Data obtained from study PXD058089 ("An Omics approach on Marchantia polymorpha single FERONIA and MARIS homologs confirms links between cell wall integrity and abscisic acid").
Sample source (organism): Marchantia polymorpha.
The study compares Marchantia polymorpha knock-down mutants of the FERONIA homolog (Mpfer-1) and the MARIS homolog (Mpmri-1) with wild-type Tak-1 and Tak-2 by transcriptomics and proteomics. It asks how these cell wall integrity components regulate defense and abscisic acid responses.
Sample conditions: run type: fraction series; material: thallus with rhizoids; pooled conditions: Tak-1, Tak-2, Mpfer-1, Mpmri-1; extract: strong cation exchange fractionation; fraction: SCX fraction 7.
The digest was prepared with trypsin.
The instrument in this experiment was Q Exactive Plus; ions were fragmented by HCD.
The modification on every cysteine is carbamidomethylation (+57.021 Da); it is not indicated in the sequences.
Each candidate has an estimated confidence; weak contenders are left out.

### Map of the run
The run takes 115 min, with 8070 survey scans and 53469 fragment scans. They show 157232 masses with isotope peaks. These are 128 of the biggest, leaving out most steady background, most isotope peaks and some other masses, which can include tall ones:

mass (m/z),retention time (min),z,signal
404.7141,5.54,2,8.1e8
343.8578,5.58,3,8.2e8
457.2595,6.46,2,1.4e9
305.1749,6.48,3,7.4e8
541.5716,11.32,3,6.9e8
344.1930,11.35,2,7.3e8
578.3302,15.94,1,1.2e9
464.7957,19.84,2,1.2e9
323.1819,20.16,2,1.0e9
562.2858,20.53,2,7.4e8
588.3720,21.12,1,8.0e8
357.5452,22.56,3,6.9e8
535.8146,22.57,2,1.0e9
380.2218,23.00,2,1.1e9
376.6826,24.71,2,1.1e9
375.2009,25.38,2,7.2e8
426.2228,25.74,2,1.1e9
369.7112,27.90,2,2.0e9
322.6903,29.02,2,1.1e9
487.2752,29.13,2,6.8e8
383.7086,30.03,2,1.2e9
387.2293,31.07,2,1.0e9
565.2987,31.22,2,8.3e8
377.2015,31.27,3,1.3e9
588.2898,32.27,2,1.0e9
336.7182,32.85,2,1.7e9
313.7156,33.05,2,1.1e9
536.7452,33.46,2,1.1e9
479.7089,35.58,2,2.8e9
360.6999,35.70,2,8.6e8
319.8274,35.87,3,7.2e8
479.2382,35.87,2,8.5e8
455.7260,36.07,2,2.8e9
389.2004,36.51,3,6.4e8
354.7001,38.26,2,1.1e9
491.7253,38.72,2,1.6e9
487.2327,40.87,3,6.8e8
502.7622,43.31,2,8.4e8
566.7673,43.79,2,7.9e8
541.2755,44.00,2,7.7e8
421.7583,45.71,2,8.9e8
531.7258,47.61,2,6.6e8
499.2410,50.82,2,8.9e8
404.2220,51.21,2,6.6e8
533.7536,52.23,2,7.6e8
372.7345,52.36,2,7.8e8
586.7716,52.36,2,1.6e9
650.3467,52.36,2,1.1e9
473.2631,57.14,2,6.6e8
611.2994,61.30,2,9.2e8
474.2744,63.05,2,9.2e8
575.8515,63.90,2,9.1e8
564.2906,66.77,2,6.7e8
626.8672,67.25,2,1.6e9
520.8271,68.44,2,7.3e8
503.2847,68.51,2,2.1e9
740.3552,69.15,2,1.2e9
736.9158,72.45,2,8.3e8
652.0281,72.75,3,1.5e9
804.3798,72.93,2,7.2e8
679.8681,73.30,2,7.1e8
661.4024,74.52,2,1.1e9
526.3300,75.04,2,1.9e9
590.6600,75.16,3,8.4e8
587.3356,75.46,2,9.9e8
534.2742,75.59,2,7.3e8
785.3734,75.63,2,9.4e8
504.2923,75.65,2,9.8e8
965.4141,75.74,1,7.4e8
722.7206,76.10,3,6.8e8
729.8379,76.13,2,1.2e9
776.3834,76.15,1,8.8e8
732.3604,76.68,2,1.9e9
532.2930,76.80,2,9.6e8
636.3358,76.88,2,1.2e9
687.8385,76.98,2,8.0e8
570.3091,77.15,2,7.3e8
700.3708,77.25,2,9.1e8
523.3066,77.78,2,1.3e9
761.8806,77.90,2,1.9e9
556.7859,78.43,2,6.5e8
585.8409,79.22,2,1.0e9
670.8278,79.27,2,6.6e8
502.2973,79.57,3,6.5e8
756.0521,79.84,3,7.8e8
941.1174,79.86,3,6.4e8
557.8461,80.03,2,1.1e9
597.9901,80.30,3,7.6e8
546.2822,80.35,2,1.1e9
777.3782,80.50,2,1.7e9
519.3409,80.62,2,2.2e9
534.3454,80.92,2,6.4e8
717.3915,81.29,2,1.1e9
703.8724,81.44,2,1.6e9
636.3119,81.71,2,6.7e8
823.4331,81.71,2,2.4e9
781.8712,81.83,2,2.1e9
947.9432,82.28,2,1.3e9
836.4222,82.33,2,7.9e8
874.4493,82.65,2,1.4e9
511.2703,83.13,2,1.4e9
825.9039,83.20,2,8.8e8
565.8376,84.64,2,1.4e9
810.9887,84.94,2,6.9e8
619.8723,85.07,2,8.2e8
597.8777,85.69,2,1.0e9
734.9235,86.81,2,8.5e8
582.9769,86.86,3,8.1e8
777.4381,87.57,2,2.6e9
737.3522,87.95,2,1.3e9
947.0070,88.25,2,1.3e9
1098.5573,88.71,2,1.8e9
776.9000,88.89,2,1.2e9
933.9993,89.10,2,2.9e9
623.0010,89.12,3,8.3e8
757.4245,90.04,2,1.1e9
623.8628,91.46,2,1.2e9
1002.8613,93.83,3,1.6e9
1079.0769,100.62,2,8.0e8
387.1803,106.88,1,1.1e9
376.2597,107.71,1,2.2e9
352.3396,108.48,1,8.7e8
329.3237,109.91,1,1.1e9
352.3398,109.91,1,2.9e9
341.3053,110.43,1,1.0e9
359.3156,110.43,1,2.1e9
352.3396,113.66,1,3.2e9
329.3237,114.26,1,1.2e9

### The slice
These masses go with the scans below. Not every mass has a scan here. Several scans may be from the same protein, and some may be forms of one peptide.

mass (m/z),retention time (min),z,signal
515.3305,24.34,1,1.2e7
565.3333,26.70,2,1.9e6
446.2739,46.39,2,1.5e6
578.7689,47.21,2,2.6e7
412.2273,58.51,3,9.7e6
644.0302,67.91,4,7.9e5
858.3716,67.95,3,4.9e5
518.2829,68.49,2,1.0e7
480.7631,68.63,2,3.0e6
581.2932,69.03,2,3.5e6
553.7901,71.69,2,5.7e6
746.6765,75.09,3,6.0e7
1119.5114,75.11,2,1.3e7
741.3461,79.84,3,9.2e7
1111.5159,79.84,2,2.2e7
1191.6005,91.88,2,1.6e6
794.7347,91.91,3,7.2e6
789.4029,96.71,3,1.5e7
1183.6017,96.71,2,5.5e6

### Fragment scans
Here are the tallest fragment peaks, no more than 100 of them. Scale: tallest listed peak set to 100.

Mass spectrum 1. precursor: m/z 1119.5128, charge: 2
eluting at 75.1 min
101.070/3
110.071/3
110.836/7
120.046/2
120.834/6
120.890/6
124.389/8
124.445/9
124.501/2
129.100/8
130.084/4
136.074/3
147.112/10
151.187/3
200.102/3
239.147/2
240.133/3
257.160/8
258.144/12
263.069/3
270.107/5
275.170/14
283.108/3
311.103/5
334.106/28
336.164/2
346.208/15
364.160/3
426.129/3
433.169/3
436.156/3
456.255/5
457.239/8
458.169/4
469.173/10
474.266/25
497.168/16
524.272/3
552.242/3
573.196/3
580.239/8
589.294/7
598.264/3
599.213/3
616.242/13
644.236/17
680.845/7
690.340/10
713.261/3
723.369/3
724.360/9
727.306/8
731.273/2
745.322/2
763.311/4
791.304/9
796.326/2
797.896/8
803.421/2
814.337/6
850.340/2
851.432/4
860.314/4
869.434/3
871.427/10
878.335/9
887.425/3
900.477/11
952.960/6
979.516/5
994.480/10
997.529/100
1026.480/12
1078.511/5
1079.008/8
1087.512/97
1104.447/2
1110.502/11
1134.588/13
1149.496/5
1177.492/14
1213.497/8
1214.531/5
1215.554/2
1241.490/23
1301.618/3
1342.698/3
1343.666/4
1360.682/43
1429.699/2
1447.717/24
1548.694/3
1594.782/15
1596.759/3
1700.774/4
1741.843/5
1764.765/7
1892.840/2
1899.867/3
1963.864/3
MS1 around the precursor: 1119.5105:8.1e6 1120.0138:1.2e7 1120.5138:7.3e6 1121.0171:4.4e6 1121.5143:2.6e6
Interpretation: ADM[Oxidation]YFFSPEHPPLTDQAQK (prob. 99%)
Protein: Clp R domain-containing protein (AXG93_1467s1190, A0A176WK36)
Fragment annotation:
- 101.070: imm(Q)
- 110.071: imm(H)
- 129.100: y1-H2O+
- 130.084: y1-NH3+
- 136.074: imm(Y)
- 147.112: y1+
- 200.102: internal QA
- 257.160: y2-H2O+
- 258.144: y2-NH3+
- 263.069: internal DM[Oxidation]
- 270.107: b3-CH4SO+
- 275.170: y2+
- 283.108: internal M[Oxidation]Y-CO
- 311.103: internal M[Oxidation]Y
- 334.106: b3+
- 346.208: y3+
- 364.160: internal PEH
- 426.129: internal DM[Oxidation]Y
- 433.169: b4-CH4SO+
- 456.255: y4-H2O+
- 457.239: y4-NH3+
- 469.173: a4+
- 474.266: y4+
- 497.168: b4+
- 524.272: internal PPLTD
- 573.196: internal DM[Oxidation]YF
- 580.239: b5-CH4SO+
- 589.294: y5+
- 616.242: a5+
- 644.236: b5+
- 680.845: y12++
- 690.340: y6+
- 724.360: y13++
- 727.306: b6-CH4SO+
- 763.311: a6+
- 791.304: b6+
- 797.896: y14++
- 803.421: y7+
- 814.337: b7-CH4SO+
- 850.340: a7+
- 871.427: y15++
- 878.335: b7+
- 900.477: y8+
- 952.960: y16++
- 979.516: y9-H2O+
- 994.480: y17-CH4SO++
- 997.529: y9+
- 1026.480: y17++
- 1087.512: prec-CH4SO++
- 1110.502: prec-H2O++
- 1134.588: y10+
- 1177.492: b10-CH4SO+
- 1213.497: a10+
- 1241.490: b10+
- 1343.666: y12-NH3+
- 1360.682: y12+
- 1429.699: y13-H2O+
- 1447.717: y13+
- 1594.782: y14+
- 1741.843: y15+
- 1764.765: b15+
- 1963.864: b17+

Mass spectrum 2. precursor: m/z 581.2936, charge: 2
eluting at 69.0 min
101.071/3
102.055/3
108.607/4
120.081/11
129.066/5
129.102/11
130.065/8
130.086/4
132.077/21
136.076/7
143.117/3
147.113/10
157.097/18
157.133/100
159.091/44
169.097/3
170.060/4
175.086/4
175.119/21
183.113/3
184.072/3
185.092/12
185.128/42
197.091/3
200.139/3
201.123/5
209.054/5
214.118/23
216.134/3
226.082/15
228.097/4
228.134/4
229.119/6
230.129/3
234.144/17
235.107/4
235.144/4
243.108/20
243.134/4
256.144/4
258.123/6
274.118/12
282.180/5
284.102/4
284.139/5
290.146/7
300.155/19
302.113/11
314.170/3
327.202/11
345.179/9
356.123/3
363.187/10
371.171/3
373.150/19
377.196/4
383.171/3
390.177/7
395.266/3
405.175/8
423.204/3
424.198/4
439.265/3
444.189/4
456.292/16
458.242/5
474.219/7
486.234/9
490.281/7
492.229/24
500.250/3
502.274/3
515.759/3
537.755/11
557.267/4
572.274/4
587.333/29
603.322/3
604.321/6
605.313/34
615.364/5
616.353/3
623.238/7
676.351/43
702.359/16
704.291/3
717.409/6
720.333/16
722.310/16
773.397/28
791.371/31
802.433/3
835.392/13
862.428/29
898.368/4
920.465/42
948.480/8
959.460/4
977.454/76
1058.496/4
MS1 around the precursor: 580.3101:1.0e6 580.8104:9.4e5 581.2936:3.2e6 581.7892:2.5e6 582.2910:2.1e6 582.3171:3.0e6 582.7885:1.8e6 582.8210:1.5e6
Interpretation: ALDWAIEESK (prob. 99%)
Protein: Clp R domain-containing protein (AXG93_1467s1190, A0A176WK36)
Fragment annotation:
- 102.055: imm(E)
- 129.102: y1-H2O+
- 130.086: y1-NH3+
- 147.113: y1+
- 157.133: a2+
- 159.091: imm(W)
- 185.128: b2+
- 201.123: internal LD-CO
- 216.134: y2-H2O+
- 229.119: internal LD
- 230.129: internal WA-CO
- 234.144: y2+
- 243.134: internal IE
- 258.123: internal WA
- 274.118: internal DW-CO
- 300.155: b3+
- 302.113: internal DW
- 314.170: internal AIE
- 345.179: y3-H2O+
- 363.187: y3+
- 373.150: internal DWA
- 423.204: y7-NH3++
- 458.242: a4+
- 474.219: y4-H2O+
- 486.234: b4+
- 492.229: y4+
- 500.250: internal WAIE
- 557.267: b5+
- 605.313: y5+
- 676.351: y6+
- 862.428: y7+
- 977.454: y8+

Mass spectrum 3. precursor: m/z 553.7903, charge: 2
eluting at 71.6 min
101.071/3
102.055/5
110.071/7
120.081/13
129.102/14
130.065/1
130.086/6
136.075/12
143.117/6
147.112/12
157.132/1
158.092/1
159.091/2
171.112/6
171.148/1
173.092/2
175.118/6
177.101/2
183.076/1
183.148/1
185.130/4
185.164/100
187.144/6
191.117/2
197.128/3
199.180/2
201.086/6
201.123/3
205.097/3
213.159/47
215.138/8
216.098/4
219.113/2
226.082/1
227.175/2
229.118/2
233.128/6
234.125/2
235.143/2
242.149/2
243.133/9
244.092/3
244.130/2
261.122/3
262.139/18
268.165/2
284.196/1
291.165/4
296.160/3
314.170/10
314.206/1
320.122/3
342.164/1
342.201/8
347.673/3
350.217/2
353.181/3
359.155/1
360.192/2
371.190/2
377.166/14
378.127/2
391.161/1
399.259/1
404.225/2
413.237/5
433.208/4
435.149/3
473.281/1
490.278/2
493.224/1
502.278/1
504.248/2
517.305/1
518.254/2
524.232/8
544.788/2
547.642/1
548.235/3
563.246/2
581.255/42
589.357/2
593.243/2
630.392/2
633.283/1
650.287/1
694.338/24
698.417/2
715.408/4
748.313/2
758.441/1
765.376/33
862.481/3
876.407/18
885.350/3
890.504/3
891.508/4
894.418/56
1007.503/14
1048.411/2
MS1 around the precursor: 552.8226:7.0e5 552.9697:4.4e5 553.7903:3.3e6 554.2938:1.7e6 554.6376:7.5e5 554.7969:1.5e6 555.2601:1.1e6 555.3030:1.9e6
Interpretation: VLEALGFDDK (prob. 99%)
Protein: Clp R domain-containing protein (AXG93_1467s1190, A0A176WK36)
Fragment annotation:
- 102.055: imm(E)
- 120.081: imm(F)
- 129.102: y1-H2O+
- 130.086: y1-NH3+
- 143.117: internal LG-CO
- 147.112: y1+
- 157.132: internal AL-CO
- 171.112: internal LG
- 173.092: internal EA-CO
- 177.101: internal GF-CO
- 183.076: internal EA-H2O
- 185.130: internal AL
- 185.164: a2+
- 201.086: internal EA
- 205.097: internal GF
- 213.159: b2+
- 215.138: internal LE-CO
- 242.149: internal ALG
- 243.133: internal LE
- 244.130: y2-H2O+
- 262.139: y2+
- 296.160: internal LEA-H2O
- 314.170: internal LEA
- 314.206: a3+
- 320.122: internal GFD
- 342.201: b3+
- 347.673: y6++
- 359.155: y3-H2O+
- 371.190: internal EALG
- 377.166: y3+
- 378.127: internal FDD
- 413.237: b4+
- 433.208: internal LGFD
- 435.149: internal GFDD
- 524.232: y4+
- 544.788: prec-H2O++
- 563.246: y5-H2O+
- 581.255: y5+
- 694.338: y6+
- 765.376: y7+
- 876.407: y8-H2O+
- 894.418: y8+
- 1007.503: y9+

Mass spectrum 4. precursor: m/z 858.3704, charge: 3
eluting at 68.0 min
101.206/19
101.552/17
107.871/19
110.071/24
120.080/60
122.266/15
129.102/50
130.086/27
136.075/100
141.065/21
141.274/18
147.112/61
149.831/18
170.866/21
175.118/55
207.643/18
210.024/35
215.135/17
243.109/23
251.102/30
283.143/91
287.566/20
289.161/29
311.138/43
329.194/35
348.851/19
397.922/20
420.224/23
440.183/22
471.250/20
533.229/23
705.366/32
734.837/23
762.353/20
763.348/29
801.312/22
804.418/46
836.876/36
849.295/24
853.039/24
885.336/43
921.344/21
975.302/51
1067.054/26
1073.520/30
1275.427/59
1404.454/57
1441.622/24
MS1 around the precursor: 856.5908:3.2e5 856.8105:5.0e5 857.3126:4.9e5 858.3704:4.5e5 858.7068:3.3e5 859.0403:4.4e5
Interpretation: DYEGGHNQFGPDEDAHVIGDCIK (prob. 90%)
Protein: Rho-GAP domain-containing protein (MARPO_0008s0253, A0A2R6XN26)
Fragment annotation:
- 110.071: imm(H)
- 120.080: imm(F)
- 129.102: y1-H2O+
- 130.086: y1-NH3+
- 136.075: imm(Y)
- 147.112: y1+
- 251.102: a2+
- 420.224: y3+
- 471.250: y8++
- 705.366: y6+
- 734.837: y13++
- 763.348: y14++
- 804.418: y7+
- 836.876: y15++
- 885.336: b16++

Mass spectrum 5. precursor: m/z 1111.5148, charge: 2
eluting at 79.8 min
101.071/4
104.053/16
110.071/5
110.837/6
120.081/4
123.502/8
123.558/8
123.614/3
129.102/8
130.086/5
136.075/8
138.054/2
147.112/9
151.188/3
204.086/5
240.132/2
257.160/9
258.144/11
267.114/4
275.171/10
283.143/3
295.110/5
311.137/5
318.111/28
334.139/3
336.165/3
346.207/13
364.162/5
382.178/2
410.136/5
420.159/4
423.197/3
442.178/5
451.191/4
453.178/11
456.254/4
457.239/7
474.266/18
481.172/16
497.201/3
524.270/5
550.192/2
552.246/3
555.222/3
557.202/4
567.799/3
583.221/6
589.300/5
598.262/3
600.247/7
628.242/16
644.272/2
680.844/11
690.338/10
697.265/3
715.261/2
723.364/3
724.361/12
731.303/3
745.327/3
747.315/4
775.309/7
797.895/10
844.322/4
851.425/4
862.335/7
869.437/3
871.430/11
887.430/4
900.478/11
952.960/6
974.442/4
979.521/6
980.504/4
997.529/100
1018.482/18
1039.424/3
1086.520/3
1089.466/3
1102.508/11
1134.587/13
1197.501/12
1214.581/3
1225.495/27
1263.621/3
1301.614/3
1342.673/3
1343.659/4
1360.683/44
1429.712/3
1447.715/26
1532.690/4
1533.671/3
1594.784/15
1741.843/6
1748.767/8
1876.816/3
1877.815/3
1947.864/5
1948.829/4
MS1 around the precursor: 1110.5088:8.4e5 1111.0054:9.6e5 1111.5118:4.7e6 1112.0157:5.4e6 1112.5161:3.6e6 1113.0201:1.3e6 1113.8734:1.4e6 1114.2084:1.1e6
Relative to scan 1, the neutral mass is about 16.00 Da lighter. The peaks in common include scan 1's y12++, y13+, y13++, y14+, y14++, y15+, y15++ and y16++. Moved by the same mass: scan 1's b3+ to 318.111, b4+ to 481.172, b5+ to 628.242, b6+ to 775.309, b7+ to 862.335.
Interpretation: ADMYFFSPEHPPLTDQAQK (prob. 99%)
Protein: Clp R domain-containing protein (AXG93_1467s1190, A0A176WK36)
Fragment annotation:
- 101.071: imm(Q)
- 104.053: imm(M)
- 110.071: imm(H)
- 120.081: imm(F)
- 129.102: y1-H2O+
- 130.086: y1-NH3+
- 136.075: imm(Y)
- 147.112: y1+
- 257.160: y2-H2O+
- 258.144: y2-NH3+
- 267.114: internal MY-CO
- 275.171: y2+
- 283.143: internal YF-CO
- 295.110: internal MY
- 311.137: internal YF
- 318.111: b3+
- 346.207: y3+
- 364.162: internal PEH
- 382.178: internal FFS
- 410.136: internal DMY
- 442.178: internal MYF
- 451.191: internal SPEH
- 453.178: a4+
- 456.254: y4-H2O+
- 457.239: y4-NH3+
- 474.266: y4+
- 481.172: b4+
- 524.270: internal PPLTD
- 557.202: internal DMYF
- 567.799: y10++
- 600.247: a5+
- 628.242: b5+
- 680.844: y12++
- 690.338: y6+
- 724.361: y13++
- 747.315: a6+
- 775.309: b6+
- 797.895: y14++
- 862.335: b7+
- 871.430: y15++
- 900.478: y8+
- 952.960: y16++
- 979.521: y9-H2O+
- 980.504: y9-NH3+
- 997.529: y9+
- 1018.482: y17++
- 1102.508: prec-H2O++
- 1134.587: y10+
- 1197.501: a10+
- 1225.495: b10+
- 1263.621: y11+
- 1342.673: y12-H2O+
- 1343.659: y12-NH3+
- 1360.683: y12+
- 1429.712: y13-H2O+
- 1447.715: y13+
- 1532.690: b13+
- 1594.784: y14+
- 1741.843: y15+
- 1748.767: b15+
- 1876.816: b16+
- 1877.815: b16+ M+1
- 1947.864: b17+

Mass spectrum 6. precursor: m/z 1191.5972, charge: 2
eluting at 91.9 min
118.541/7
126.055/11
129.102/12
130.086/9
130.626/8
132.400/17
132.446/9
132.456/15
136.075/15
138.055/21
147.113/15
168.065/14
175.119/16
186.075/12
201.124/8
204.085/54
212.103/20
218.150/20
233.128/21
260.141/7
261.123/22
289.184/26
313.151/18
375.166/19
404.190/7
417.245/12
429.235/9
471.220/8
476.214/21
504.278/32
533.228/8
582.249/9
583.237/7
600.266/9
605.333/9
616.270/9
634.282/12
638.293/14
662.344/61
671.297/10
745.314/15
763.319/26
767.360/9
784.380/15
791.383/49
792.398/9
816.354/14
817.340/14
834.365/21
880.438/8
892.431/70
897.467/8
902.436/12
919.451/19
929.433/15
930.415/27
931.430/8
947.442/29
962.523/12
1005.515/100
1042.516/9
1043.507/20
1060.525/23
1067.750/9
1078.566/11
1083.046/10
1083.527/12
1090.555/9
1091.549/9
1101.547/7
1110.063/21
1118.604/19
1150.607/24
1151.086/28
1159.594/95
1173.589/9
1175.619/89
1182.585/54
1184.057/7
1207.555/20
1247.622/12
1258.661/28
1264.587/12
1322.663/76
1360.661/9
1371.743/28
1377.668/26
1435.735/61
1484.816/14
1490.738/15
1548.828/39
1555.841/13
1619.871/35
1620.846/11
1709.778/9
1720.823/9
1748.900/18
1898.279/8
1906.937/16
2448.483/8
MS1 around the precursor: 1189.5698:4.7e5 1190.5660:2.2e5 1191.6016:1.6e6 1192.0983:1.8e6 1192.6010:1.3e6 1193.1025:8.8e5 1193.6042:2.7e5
Interpretation: YPNTGTEALLM[Oxidation]GILTEGTSQAAK (prob. 99%)
Protein: Clp R domain-containing protein (AXG93_1467s1190, A0A176WK36)
Fragment annotation:
- 129.102: y1-H2O+
- 130.086: y1-NH3+
- 136.075: imm(Y)
- 147.113: y1+
- 201.124: y2-NH3+
- 212.103: internal PN
- 218.150: y2+
- 233.128: a2+
- 261.123: b2+
- 289.184: y3+
- 313.151: internal PNT
- 375.166: b3+
- 417.245: y4+
- 471.220: internal PNTGT
- 476.214: b4+
- 504.278: y5+
- 533.228: b5+
- 605.333: y6+
- 616.270: b6-H2O+
- 634.282: b6+
- 662.344: y7+
- 745.314: b7-H2O+
- 763.319: b7+
- 791.383: y8+
- 816.354: b8-H2O+
- 817.340: b8-NH3+
- 834.365: b8+
- 892.431: y9+
- 919.451: a9+
- 929.433: b9-H2O+
- 930.415: b9-NH3+
- 947.442: b9+
- 1005.515: y10+
- 1042.516: b10-H2O+
- 1043.507: b10-NH3+
- 1060.525: b10+
- 1101.547: y22-NH3++
- 1110.063: y22++
- 1118.604: y11+
- 1159.594: prec-CH4SO++
- 1175.619: y12+
- 1182.585: prec-H2O++
- 1207.555: b11+
- 1258.661: y13-CH4SO+
- 1264.587: b12+
- 1322.663: y13+
- 1360.661: b13-NH3+
- 1371.743: y14-CH4SO+
- 1377.668: b13+
- 1435.735: y14+
- 1490.738: b14+
- 1548.828: y15+
- 1619.871: y16+
- 1720.823: b16+
- 1748.900: y17+

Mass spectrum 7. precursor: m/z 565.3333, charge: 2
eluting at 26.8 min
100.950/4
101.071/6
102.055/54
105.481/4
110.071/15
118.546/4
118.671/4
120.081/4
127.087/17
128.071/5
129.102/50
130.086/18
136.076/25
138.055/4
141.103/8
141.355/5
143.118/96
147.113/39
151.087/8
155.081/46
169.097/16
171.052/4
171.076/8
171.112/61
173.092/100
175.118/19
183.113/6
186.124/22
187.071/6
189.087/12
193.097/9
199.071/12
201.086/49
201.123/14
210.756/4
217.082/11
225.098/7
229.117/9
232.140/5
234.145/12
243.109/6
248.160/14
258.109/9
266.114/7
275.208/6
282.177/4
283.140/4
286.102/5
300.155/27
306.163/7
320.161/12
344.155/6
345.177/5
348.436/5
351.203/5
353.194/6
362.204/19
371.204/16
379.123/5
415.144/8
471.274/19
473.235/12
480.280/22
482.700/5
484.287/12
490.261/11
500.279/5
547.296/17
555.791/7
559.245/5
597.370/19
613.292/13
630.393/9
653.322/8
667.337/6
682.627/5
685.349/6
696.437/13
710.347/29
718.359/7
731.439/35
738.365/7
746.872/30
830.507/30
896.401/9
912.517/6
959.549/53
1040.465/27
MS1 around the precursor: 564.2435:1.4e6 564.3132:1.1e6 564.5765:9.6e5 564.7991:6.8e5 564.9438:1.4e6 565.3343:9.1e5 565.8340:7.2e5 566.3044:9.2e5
Interpretation: AVEVTNQLKK (prob. 99%)
Protein: Protein ECERIFERUM 7 (AXG93_4773s1560, A0A176WLJ8)
Fragment annotation:
- 101.071: imm(Q)
- 102.055: imm(E)
- 129.102: y1-H2O+
- 130.086: y1-NH3+
- 143.118: a2+
- 147.113: y1+
- 171.112: b2+
- 275.208: y2+
- 300.155: b3+
- 344.155: internal TNQ
- 471.274: y8-H2O++
- 480.280: y8++
- 484.287: internal NQLK
- 630.393: y5+
- 731.439: y6+
- 830.507: y7+
- 959.549: y8+

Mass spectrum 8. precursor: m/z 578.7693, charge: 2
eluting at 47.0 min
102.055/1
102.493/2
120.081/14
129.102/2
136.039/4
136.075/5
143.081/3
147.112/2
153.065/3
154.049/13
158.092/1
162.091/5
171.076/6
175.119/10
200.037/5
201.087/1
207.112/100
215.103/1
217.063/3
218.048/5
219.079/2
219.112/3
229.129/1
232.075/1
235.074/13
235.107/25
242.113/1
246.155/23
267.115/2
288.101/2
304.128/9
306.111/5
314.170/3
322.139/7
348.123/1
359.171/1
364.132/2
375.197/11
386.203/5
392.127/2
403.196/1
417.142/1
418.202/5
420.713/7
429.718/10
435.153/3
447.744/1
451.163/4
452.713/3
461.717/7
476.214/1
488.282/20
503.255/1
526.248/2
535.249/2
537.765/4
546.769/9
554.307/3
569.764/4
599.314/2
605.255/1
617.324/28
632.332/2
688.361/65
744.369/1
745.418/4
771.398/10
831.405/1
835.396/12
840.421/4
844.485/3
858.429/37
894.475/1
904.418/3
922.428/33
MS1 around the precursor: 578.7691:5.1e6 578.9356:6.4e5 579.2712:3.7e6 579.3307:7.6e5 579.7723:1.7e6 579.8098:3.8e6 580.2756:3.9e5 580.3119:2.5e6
Interpretation: SFSM[Oxidation]AELEAR (prob. 99%)
Protein: Clp R domain-containing protein (AXG93_1467s1190, A0A176WK36)
Fragment annotation:
- 102.055: imm(E)
- 120.081: imm(F)
- 158.092: y1-NH3+
- 175.119: y1+
- 201.087: internal AE
- 207.112: a2+
- 217.063: internal SM[Oxidation]-H2O
- 219.079: internal M[Oxidation]A
- 229.129: y2-NH3+
- 235.074: internal SM[Oxidation]
- 235.107: b2+
- 246.155: y2+
- 288.101: internal SM[Oxidation]A-H2O
- 304.128: b3-H2O+
- 306.111: internal SM[Oxidation]A
- 314.170: internal AEL
- 322.139: b3+
- 348.123: internal M[Oxidation]AE
- 375.197: y3+
- 386.203: y7-CH4SO++
- 418.202: y7++
- 429.718: y8-CH4SO++
- 435.153: internal SM[Oxidation]AE
- 451.163: b4-H2O+
- 452.713: y8-H2O++
- 461.717: y8++
- 476.214: b5-CH4SO+
- 488.282: y4+
- 503.255: y9-CH4SO++
- 526.248: y9-H2O++
- 535.249: y9++
- 546.769: prec-CH4SO++
- 569.764: prec-H2O++
- 599.314: y5-H2O+
- 605.255: b6-CH4SO+
- 617.324: y5+
- 688.361: y6+
- 771.398: y7-CH4SO+
- 835.396: y7+
- 858.429: y8-CH4SO+
- 904.418: y8-H2O+
- 922.428: y8+

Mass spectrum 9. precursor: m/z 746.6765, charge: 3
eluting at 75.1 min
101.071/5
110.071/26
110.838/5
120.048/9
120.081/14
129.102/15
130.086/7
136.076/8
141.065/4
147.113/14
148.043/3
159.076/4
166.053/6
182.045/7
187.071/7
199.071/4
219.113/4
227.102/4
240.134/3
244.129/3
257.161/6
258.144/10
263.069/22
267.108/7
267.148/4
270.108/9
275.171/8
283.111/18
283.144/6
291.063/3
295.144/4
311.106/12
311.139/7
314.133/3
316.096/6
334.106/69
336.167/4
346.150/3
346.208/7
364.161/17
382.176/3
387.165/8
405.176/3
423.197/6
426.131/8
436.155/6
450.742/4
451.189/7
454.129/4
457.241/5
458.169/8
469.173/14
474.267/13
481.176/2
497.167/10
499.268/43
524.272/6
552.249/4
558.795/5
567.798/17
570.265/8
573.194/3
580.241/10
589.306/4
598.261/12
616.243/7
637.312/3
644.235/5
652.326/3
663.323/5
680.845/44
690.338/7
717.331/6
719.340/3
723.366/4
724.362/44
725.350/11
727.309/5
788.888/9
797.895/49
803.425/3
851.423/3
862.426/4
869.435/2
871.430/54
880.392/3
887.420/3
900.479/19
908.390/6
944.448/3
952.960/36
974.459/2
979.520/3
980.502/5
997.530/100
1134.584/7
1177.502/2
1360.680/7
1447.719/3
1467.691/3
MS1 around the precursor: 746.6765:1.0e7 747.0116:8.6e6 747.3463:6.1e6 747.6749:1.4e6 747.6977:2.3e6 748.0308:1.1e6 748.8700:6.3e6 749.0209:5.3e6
The same neutral mass as scan 1, at another charge and at about the same time. Recurring here: scan 1's y10+, y12+, y12++, y13+, y13++, y14++, y15++ and y16++.
Interpretation: ADM[Oxidation]YFFSPEHPPLTDQAQK (prob. 99%)
Protein: Clp R domain-containing protein (AXG93_1467s1190, A0A176WK36)
Fragment annotation:
- 101.071: imm(Q)
- 110.071: imm(H)
- 120.081: imm(F)
- 129.102: y1-H2O+
- 130.086: y1-NH3+
- 136.076: imm(Y)
- 147.113: y1+
- 159.076: a2+
- 187.071: b2+
- 227.102: internal PE
- 257.161: y2-H2O+
- 258.144: y2-NH3+
- 263.069: internal DM[Oxidation]
- 267.108: internal EH
- 267.148: internal FF-CO
- 270.108: b3-CH4SO+
- 275.171: y2+
- 283.111: internal M[Oxidation]Y-CO
- 283.144: internal YF-CO
- 295.144: internal FF
- 311.106: internal M[Oxidation]Y
- 311.139: internal YF
- 314.133: internal SPE
- 316.096: b3-H2O+
- 334.106: b3+
- 346.150: internal PEH-H2O
- 346.208: y3+
- 364.161: internal PEH
- 382.176: internal FFS
- 426.131: internal DM[Oxidation]Y
- 450.742: y8++
- 457.241: y4-NH3+
- 469.173: a4+
- 474.267: y4+
- 497.167: b4+
- 499.268: y9++
- 524.272: internal PPLTD
- 558.795: y10-H2O++
- 567.798: y10++
- 580.241: b5-CH4SO+
- 616.243: a5+
- 644.235: b5+
- 652.326: internal PPLTDQ
- 680.845: y12++
- 690.338: y6+
- 724.362: y13++
- 727.309: b6-CH4SO+
- 788.888: y14-H2O++
- 797.895: y14++
- 803.425: y7+
- 862.426: y15-H2O++
- 871.430: y15++
- 900.479: y8+
- 944.448: y16-NH3++
- 952.960: y16++
- 979.520: y9-H2O+
- 980.502: y9-NH3+
- 997.530: y9+
- 1134.584: y10+
- 1360.680: y12+
- 1447.719: y13+

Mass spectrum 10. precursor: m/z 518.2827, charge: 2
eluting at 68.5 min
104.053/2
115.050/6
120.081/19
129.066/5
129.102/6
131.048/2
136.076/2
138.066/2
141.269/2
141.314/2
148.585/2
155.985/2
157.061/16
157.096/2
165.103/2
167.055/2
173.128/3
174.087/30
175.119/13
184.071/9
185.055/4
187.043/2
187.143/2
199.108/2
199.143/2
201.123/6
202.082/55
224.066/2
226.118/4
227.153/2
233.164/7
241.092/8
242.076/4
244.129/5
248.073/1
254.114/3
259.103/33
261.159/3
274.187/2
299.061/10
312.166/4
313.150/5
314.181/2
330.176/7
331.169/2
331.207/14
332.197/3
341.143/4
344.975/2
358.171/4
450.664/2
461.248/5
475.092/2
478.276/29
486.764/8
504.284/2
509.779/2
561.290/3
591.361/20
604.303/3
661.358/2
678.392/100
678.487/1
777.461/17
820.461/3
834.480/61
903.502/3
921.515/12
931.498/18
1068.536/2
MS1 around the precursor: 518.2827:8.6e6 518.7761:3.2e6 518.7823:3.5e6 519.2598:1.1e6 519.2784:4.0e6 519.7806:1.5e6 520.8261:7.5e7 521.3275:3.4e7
Interpretation: NSGVSLFGVR (prob. 99%)
Protein: Clp R domain-containing protein (AXG93_1467s1190, A0A176WK36)
Fragment annotation:
- 120.081: imm(F)
- 129.102: internal GV-CO
- 157.096: internal GV
- 173.128: internal SL-CO
- 174.087: a2+
- 175.119: y1+
- 184.071: b2-H2O+
- 185.055: b2-NH3+
- 201.123: internal SL
- 202.082: b2+
- 226.118: internal SGV-H2O
- 233.164: internal LF-CO
- 241.092: b3-H2O+
- 242.076: b3-NH3+
- 244.129: internal SGV
- 259.103: b3+
- 261.159: internal LF
- 274.187: y2+
- 314.181: y3-NH3+
- 330.176: a4+
- 331.207: y3+
- 341.143: b4-NH3+
- 358.171: b4+
- 461.248: y4-NH3+
- 478.276: y4+
- 591.361: y5+
- 678.392: y6+
- 777.461: y7+
- 834.480: y8+
- 903.502: y9-H2O+
- 921.515: y9+

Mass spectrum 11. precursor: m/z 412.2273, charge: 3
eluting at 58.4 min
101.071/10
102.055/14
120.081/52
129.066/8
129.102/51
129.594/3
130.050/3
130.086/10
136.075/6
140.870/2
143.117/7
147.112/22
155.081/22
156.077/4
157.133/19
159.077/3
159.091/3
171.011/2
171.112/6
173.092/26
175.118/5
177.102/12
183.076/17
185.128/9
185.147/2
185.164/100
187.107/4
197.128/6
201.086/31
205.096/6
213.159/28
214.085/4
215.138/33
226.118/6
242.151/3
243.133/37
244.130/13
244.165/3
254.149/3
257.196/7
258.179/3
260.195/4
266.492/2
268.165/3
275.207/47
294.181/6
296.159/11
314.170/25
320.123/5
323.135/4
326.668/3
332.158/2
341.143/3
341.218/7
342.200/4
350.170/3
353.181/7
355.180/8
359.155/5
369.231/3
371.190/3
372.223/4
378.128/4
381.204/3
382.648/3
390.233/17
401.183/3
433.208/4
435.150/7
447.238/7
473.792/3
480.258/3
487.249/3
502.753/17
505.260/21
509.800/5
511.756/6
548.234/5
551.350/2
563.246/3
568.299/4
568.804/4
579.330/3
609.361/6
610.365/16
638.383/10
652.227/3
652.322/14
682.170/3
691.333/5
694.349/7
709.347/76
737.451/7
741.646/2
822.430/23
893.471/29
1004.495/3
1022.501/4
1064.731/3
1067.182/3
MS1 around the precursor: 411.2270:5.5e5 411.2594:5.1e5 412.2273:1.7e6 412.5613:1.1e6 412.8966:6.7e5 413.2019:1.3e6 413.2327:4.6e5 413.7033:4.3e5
Relative to scan 3, this peptide measures about 128.09 Da heavier. Recurring here: that scan's b2+, b3+ and y1+. Shifted by that mass: scan 3's y2+ to 390.233 (y3+ here), y3+ to 505.260 (y4+ here), y4+ to 652.322 (y5+ here), y5+ to 709.347 (y6+ here), y6+ to 822.430 (y7+ here).
Interpretation: VLEALGFDDKK (prob. 99%)
Protein: Clp R domain-containing protein (AXG93_1467s1190, A0A176WK36)
Fragment annotation:
- 102.055: imm(E)
- 120.081: imm(F)
- 129.102: y1-H2O+
- 129.594: y2-NH3++
- 130.086: y1-NH3+
- 143.117: internal LG-CO
- 147.112: y1+
- 157.133: internal AL-CO
- 171.112: internal LG
- 173.092: internal EA-CO
- 177.102: internal GF-CO
- 183.076: internal EA-H2O
- 185.128: internal AL
- 185.164: a2+
- 187.107: y3-NH3++
- 201.086: internal EA
- 205.096: internal GF
- 213.159: b2+
- 215.138: internal LE-CO
- 242.151: internal ALG
- 243.133: internal LE
- 244.130: y4-H2O++
- 257.196: y2-H2O+
- 258.179: y2-NH3+
- 275.207: y2+
- 296.159: internal LEA-H2O
- 314.170: internal LEA
- 320.123: internal GFD
- 326.668: y5++
- 342.200: b3+
- 355.180: y6++
- 359.155: internal DDK
- 371.190: internal EALG
- 372.223: y3-H2O+
- 378.128: internal FDD
- 390.233: y3+
- 433.208: internal LGFD
- 435.150: internal GFDD
- 447.238: y8++
- 487.249: y4-H2O+
- 502.753: y9-H2O++
- 505.260: y4+
- 511.756: y9++
- 568.299: y10++
- 568.804: y10++ M+1
- 652.322: y5+
- 691.333: y6-H2O+
- 709.347: y6+
- 822.430: y7+
- 893.471: y8+
- 1004.495: y9-H2O+
- 1022.501: y9+

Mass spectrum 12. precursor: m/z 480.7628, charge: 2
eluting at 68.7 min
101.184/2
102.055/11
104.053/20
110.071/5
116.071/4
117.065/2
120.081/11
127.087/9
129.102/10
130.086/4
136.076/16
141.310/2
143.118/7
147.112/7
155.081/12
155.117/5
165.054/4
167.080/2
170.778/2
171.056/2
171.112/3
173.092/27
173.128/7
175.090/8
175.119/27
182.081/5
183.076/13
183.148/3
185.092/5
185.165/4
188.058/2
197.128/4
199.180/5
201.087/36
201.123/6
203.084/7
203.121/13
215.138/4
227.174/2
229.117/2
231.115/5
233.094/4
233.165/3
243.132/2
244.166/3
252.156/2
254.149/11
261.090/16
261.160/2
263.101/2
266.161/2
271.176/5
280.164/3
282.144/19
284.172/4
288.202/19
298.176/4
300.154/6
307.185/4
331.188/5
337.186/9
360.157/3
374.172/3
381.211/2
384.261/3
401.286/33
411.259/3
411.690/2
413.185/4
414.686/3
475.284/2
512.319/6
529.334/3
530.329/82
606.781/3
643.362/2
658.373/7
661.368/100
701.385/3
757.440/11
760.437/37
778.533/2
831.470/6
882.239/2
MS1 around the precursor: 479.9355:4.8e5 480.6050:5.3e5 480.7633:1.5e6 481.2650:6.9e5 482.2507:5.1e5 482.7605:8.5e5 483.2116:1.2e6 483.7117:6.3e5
Interpretation: EAVMEILR (prob. 70%); EAVMELLR (prob. 30%)
Protein: Protein ECERIFERUM 7 (AXG93_4773s1560, A0A176WLJ8)
Fragment annotation under the best match:
- 102.055: a1+
- 104.053: imm(M)
- 143.118: internal AV-CO
- 171.112: internal AV
- 173.092: a2+
- 175.119: y1+
- 183.076: b2-H2O+
- 199.180: internal IL-CO
- 201.087: b2+
- 203.121: internal VM-CO
- 215.138: internal EI-CO
- 227.174: internal IL
- 231.115: internal VM
- 233.094: internal ME-CO
- 243.132: internal EI
- 261.090: internal ME
- 271.176: y2-NH3+
- 282.144: b3-H2O+
- 288.202: y2+
- 300.154: b3+
- 331.188: y5++
- 360.157: internal VME
- 374.172: internal MEI
- 384.261: y3-NH3+
- 401.286: y3+
- 413.185: b4-H2O+
- 512.319: y4-H2O+
- 530.329: y4+
- 643.362: y5-H2O+
- 661.368: y5+
- 760.437: y6+
- 831.470: y7+

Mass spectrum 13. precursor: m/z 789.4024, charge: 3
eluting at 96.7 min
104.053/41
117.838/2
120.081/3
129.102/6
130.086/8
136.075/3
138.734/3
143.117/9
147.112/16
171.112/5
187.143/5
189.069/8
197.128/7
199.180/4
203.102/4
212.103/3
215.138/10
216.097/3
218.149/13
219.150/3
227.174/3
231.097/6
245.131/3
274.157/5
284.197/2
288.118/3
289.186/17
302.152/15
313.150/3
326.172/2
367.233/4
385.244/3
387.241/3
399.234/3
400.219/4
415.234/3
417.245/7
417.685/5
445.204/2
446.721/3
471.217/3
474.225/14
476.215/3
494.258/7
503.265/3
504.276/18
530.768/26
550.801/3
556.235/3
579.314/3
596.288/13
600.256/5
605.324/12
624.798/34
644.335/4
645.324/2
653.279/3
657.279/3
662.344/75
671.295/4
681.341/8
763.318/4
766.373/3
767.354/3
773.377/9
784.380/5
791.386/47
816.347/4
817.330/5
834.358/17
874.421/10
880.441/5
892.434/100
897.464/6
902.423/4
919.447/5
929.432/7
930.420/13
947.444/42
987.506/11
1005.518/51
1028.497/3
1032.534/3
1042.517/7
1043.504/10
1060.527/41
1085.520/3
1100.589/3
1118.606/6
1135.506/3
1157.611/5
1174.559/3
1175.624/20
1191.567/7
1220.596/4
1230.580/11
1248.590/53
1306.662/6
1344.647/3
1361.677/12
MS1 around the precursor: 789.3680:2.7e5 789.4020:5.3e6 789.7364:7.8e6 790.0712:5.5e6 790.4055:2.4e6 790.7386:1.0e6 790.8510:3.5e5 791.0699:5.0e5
Compared with scan 6, the neutral mass is about 15.99 Da lighter. Recurring here: that scan's y5+, y6+, y7+, y8+, y9+, y10+, y11+ and y12+. Shifted by that mass: scan 6's b11+ to 1191.567, b12+ to 1248.590, b13+ to 1361.677, y13+ to 1306.662.
Interpretation: YPNTGTEALLMGILTEGTSQAAK (prob. 95%); PYNTGTEALLMGILTEGTSQAAK (prob. 5%)
Protein: Clp R domain-containing protein (AXG93_1467s1190, A0A176WK36)
Fragment annotation under the best match:
- 104.053: imm(M)
- 129.102: y1-H2O+
- 130.086: y1-NH3+
- 136.075: imm(Y)
- 143.117: internal GI-CO
- 147.112: y1+
- 171.112: internal GI
- 187.143: internal LT-CO
- 189.069: internal MG
- 197.128: internal LT-H2O
- 199.180: internal LL-CO
- 203.102: internal TE-CO
- 212.103: internal PN
- 215.138: internal LT
- 216.097: internal NT
- 218.149: y2+
- 219.150: y2+ M+1
- 227.174: internal LL
- 231.097: internal TE
- 245.131: internal LM
- 284.197: internal GIL
- 288.118: internal GTE
- 289.186: y3+
- 302.152: internal LMG
- 313.150: internal PNT
- 385.244: internal GILT
- 399.234: y4-H2O+
- 400.219: y4-NH3+
- 415.234: internal LLMG
- 417.245: y4+
- 446.721: y9++
- 471.217: internal PNTGT
- 476.215: b4+
- 494.258: y10-H2O++
- 503.265: y10++
- 504.276: y5+
- 550.801: y11-H2O++
- 579.314: y12-H2O++
- 600.256: internal PNTGTE
- 605.324: y6+
- 644.335: y7-H2O+
- 645.324: y7-NH3+
- 662.344: y7+
- 763.318: b7+
- 773.377: y8-H2O+
- 791.386: y8+
- 816.347: b8-H2O+
- 817.330: b8-NH3+
- 834.358: b8+
- 874.421: y9-H2O+
- 892.434: y9+
- 919.447: a9+
- 929.432: b9-H2O+
- 930.420: b9-NH3+
- 947.444: b9+
- 987.506: y10-H2O+
- 1005.518: y10+
- 1032.534: a10+
- 1042.517: b10-H2O+
- 1043.504: b10-NH3+
- 1060.527: b10+
- 1100.589: y11-H2O+
- 1118.606: y11+
- 1157.611: y12-H2O+
- 1175.624: y12+
- 1191.567: b11+
- 1220.596: a12+
- 1230.580: b12-H2O+
- 1248.590: b12+
- 1306.662: y13+
- 1344.647: b13-NH3+
- 1361.677: b13+

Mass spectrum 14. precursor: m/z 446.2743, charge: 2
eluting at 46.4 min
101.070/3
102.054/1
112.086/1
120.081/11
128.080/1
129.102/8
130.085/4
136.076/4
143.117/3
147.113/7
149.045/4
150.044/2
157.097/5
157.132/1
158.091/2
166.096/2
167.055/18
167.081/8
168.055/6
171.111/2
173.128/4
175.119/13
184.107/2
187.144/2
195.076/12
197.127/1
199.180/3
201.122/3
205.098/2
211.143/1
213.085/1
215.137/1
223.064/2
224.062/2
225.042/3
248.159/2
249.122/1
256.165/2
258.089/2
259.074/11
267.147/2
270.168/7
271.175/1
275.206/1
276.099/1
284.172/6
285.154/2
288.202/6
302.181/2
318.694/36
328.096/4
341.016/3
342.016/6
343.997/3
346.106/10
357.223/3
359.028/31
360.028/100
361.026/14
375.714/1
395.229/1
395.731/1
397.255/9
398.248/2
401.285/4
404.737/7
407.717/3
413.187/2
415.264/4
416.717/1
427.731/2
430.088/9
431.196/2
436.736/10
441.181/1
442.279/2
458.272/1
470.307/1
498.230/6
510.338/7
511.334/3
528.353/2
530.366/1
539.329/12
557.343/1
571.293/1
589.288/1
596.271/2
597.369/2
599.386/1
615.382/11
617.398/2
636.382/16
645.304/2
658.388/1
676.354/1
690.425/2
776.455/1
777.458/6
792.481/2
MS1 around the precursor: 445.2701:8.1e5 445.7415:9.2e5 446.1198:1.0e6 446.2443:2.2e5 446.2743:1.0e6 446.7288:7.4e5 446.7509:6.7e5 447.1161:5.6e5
Interpretation: VGVPPGPIR (prob. 99%)
Protein: Uncharacterized protein (AXG93_1440s1200, A0A176W1X5)
Fragment annotation:
- 112.086: imm(R-NH3)
- 129.102: a2+
- 157.097: b2+
- 158.091: y1-NH3+
- 175.119: y1+
- 256.165: b3+
- 270.168: y5++
- 271.175: y2-NH3+
- 288.202: y2+
- 318.694: y6++
- 442.279: y4+
- 539.329: y5+
- 636.382: y6+

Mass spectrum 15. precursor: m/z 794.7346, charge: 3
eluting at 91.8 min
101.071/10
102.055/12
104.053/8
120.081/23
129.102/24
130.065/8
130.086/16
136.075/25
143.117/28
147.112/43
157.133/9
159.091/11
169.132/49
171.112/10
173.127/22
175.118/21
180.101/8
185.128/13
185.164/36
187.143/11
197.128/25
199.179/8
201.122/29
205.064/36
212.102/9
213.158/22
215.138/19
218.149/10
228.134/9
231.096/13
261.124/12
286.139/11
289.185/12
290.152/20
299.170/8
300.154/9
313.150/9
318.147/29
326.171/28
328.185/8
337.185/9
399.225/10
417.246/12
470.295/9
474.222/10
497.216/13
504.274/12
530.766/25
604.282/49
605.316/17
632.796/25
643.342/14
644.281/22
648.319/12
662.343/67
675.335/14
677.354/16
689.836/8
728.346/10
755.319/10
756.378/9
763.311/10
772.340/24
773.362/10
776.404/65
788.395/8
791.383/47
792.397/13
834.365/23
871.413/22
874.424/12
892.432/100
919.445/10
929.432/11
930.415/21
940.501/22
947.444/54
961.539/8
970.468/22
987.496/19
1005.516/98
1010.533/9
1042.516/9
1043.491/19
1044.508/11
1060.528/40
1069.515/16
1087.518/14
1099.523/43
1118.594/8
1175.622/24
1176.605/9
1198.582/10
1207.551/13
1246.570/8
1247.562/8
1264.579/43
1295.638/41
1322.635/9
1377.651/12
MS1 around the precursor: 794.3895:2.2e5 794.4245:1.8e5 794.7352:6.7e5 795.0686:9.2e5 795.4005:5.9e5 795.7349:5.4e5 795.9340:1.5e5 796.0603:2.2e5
Same neutral mass as scan 6, in a different charge state and at about the same time. The peaks in common include that scan's y5+, y7+, y8+, y9+, y10+, y11+, y12+ and y13+.
Interpretation: YPNTGTEALLM[Oxidation]GILTEGTSQAAK (prob. 98%)
Protein: Clp R domain-containing protein (AXG93_1467s1190, A0A176WK36)
Fragment annotation:
- 101.071: imm(Q)
- 102.055: imm(E)
- 104.053: imm(M)
- 129.102: y1-H2O+
- 130.086: y1-NH3+
- 136.075: imm(Y)
- 143.117: internal GI-CO
- 147.112: y1+
- 157.133: internal AL-CO
- 171.112: internal GI
- 185.128: internal AL
- 187.143: internal LT-CO
- 197.128: internal LT-H2O
- 201.122: y2-NH3+
- 205.064: internal M[Oxidation]G
- 212.102: internal PN
- 215.138: internal LT
- 218.149: y2+
- 231.096: internal TE
- 261.124: b2+
- 289.185: y3+
- 313.150: internal PNT
- 318.147: internal LM[Oxidation]G
- 417.246: y4+
- 504.274: y5+
- 605.316: y6+
- 662.343: y7+
- 763.311: b7+
- 791.383: y8+
- 834.365: b8+
- 874.424: y9-H2O+
- 892.432: y9+
- 919.445: a9+
- 929.432: b9-H2O+
- 930.415: b9-NH3+
- 947.444: b9+
- 987.496: y10-H2O+
- 1005.516: y10+
- 1042.516: b10-H2O+
- 1043.491: b10-NH3+
- 1060.528: b10+
- 1118.594: y11+
- 1175.622: y12+
- 1207.551: b11+
- 1246.570: b12-H2O+
- 1247.562: b12-NH3+
- 1264.579: b12+
- 1322.635: y13+
- 1377.651: b13+

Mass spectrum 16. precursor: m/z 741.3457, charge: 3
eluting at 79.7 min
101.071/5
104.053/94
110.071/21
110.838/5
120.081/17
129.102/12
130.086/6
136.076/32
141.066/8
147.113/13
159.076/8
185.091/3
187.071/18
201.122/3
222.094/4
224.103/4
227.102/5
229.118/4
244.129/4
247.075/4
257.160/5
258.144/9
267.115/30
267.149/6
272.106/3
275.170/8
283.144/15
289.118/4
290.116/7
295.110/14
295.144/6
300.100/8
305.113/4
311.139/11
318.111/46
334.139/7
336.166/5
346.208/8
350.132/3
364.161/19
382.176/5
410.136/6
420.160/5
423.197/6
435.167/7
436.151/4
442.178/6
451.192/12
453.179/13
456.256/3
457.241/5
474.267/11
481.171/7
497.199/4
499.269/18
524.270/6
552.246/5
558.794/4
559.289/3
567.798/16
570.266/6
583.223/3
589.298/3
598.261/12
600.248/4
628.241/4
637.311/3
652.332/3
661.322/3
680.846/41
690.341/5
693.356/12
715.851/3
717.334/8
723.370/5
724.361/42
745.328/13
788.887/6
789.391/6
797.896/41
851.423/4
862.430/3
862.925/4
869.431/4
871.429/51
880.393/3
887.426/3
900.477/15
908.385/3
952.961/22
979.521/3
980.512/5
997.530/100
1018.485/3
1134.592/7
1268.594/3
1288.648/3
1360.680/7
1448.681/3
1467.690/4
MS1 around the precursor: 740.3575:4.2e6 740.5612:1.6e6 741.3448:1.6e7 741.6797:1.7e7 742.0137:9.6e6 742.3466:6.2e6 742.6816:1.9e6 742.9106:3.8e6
Same neutral mass as scan 5, in a different charge state and at about the same time. Recurring here: scan 5's y10++, y12+, y12++, y13++, y14++, y15++, y16++ and y17++.
Interpretation: ADMYFFSPEHPPLTDQAQK (prob. 99%)
Protein: Clp R domain-containing protein (AXG93_1467s1190, A0A176WK36)
Fragment annotation:
- 101.071: imm(Q)
- 104.053: imm(M)
- 110.071: imm(H)
- 120.081: imm(F)
- 129.102: y1-H2O+
- 130.086: y1-NH3+
- 136.076: imm(Y)
- 147.113: y1+
- 159.076: a2+
- 185.091: internal SP
- 187.071: b2+
- 227.102: internal PE
- 247.075: internal DM
- 257.160: y2-H2O+
- 258.144: y2-NH3+
- 267.115: internal MY-CO
- 267.149: internal FF-CO
- 275.170: y2+
- 283.144: internal YF-CO
- 290.116: a3+
- 295.110: internal MY
- 295.144: internal FF
- 300.100: b3-H2O+
- 311.139: internal YF
- 318.111: b3+
- 346.208: y3+
- 364.161: internal PEH
- 382.176: internal FFS
- 410.136: internal DMY
- 442.178: internal MYF
- 451.192: internal SPEH
- 453.179: a4+
- 456.256: y4-H2O+
- 457.241: y4-NH3+
- 474.267: y4+
- 481.171: b4+
- 499.269: y9++
- 524.270: internal PPLTD
- 558.794: y10-H2O++
- 559.289: y10-NH3++
- 567.798: y10++
- 589.298: y5+
- 600.248: a5+
- 628.241: b5+
- 652.332: internal PPLTDQ
- 680.846: y12++
- 690.341: y6+
- 715.851: y13-NH3++
- 724.361: y13++
- 788.887: y14-H2O++
- 789.391: y14-H2O++ M+1
- 797.896: y14++
- 862.430: y15-H2O++
- 862.925: y15-H2O++ M+1
- 871.429: y15++
- 900.477: y8+
- 952.961: y16++
- 979.521: y9-H2O+
- 980.512: y9-NH3+
- 997.530: y9+
- 1018.485: y17++
- 1134.592: y10+
- 1360.680: y12+

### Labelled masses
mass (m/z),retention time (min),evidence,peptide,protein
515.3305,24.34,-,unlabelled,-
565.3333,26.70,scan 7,AVEVTNQLKK,Protein ECERIFERUM 7 (A0A176WLJ8)
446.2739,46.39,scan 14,VGVPPGPIR,Uncharacterized protein (A0A176W1X5)
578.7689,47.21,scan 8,SFSM[Oxidation]AELEAR,Clp R domain-containing protein (A0A176WK36)
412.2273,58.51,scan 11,VLEALGFDDKK,Clp R domain-containing protein (A0A176WK36)
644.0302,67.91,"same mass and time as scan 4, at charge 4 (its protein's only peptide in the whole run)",DYEGGHNQFGPDEDAHVIGDCIK,Rho-GAP domain-containing protein (A0A2R6XN26) (rests on one peptide)
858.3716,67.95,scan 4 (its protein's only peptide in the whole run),DYEGGHNQFGPDEDAHVIGDCIK,Rho-GAP domain-containing protein (A0A2R6XN26) (rests on one peptide)
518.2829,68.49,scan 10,NSGVSLFGVR,Clp R domain-containing protein (A0A176WK36)
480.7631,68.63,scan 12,EAVMEILR (I or L uncertain),Protein ECERIFERUM 7 (A0A176WLJ8)
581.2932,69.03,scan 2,ALDWAIEESK,Clp R domain-containing protein (A0A176WK36)
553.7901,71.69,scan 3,VLEALGFDDK,Clp R domain-containing protein (A0A176WK36)
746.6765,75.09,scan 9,ADM[Oxidation]YFFSPEHPPLTDQAQK,Clp R domain-containing protein (A0A176WK36)
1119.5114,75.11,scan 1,ADM[Oxidation]YFFSPEHPPLTDQAQK,Clp R domain-containing protein (A0A176WK36)
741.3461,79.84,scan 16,ADMYFFSPEHPPLTDQAQK,Clp R domain-containing protein (A0A176WK36)
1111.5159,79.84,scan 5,ADMYFFSPEHPPLTDQAQK,Clp R domain-containing protein (A0A176WK36)
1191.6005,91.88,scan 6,YPNTGTEALLM[Oxidation]GILTEGTSQAAK,Clp R domain-containing protein (A0A176WK36)
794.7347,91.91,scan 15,YPNTGTEALLM[Oxidation]GILTEGTSQAAK,Clp R domain-containing protein (A0A176WK36)
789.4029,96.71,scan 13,YPNTGTEALLMGILTEGTSQAAK,Clp R domain-containing protein (A0A176WK36)
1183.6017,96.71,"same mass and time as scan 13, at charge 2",YPNTGTEALLMGILTEGTSQAAK,Clp R domain-containing protein (A0A176WK36)

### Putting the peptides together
- Scans 1, 2, 3, 5, 6, 8, 9, 10, 11, 13, 15 and 16: 7 peptides of Clp R domain-containing protein (AXG93_1467s1190, A0A176WK36). These scans cover residues 113-122, 126-148, 152-161, 171-199 and 227-237 of its 251 residues.
- Scans 7 and 12: 2 peptides of Protein ECERIFERUM 7 (AXG93_4773s1560, A0A176WLJ8). These scans cover residues 263-272 and 360-367 of its 529 residues.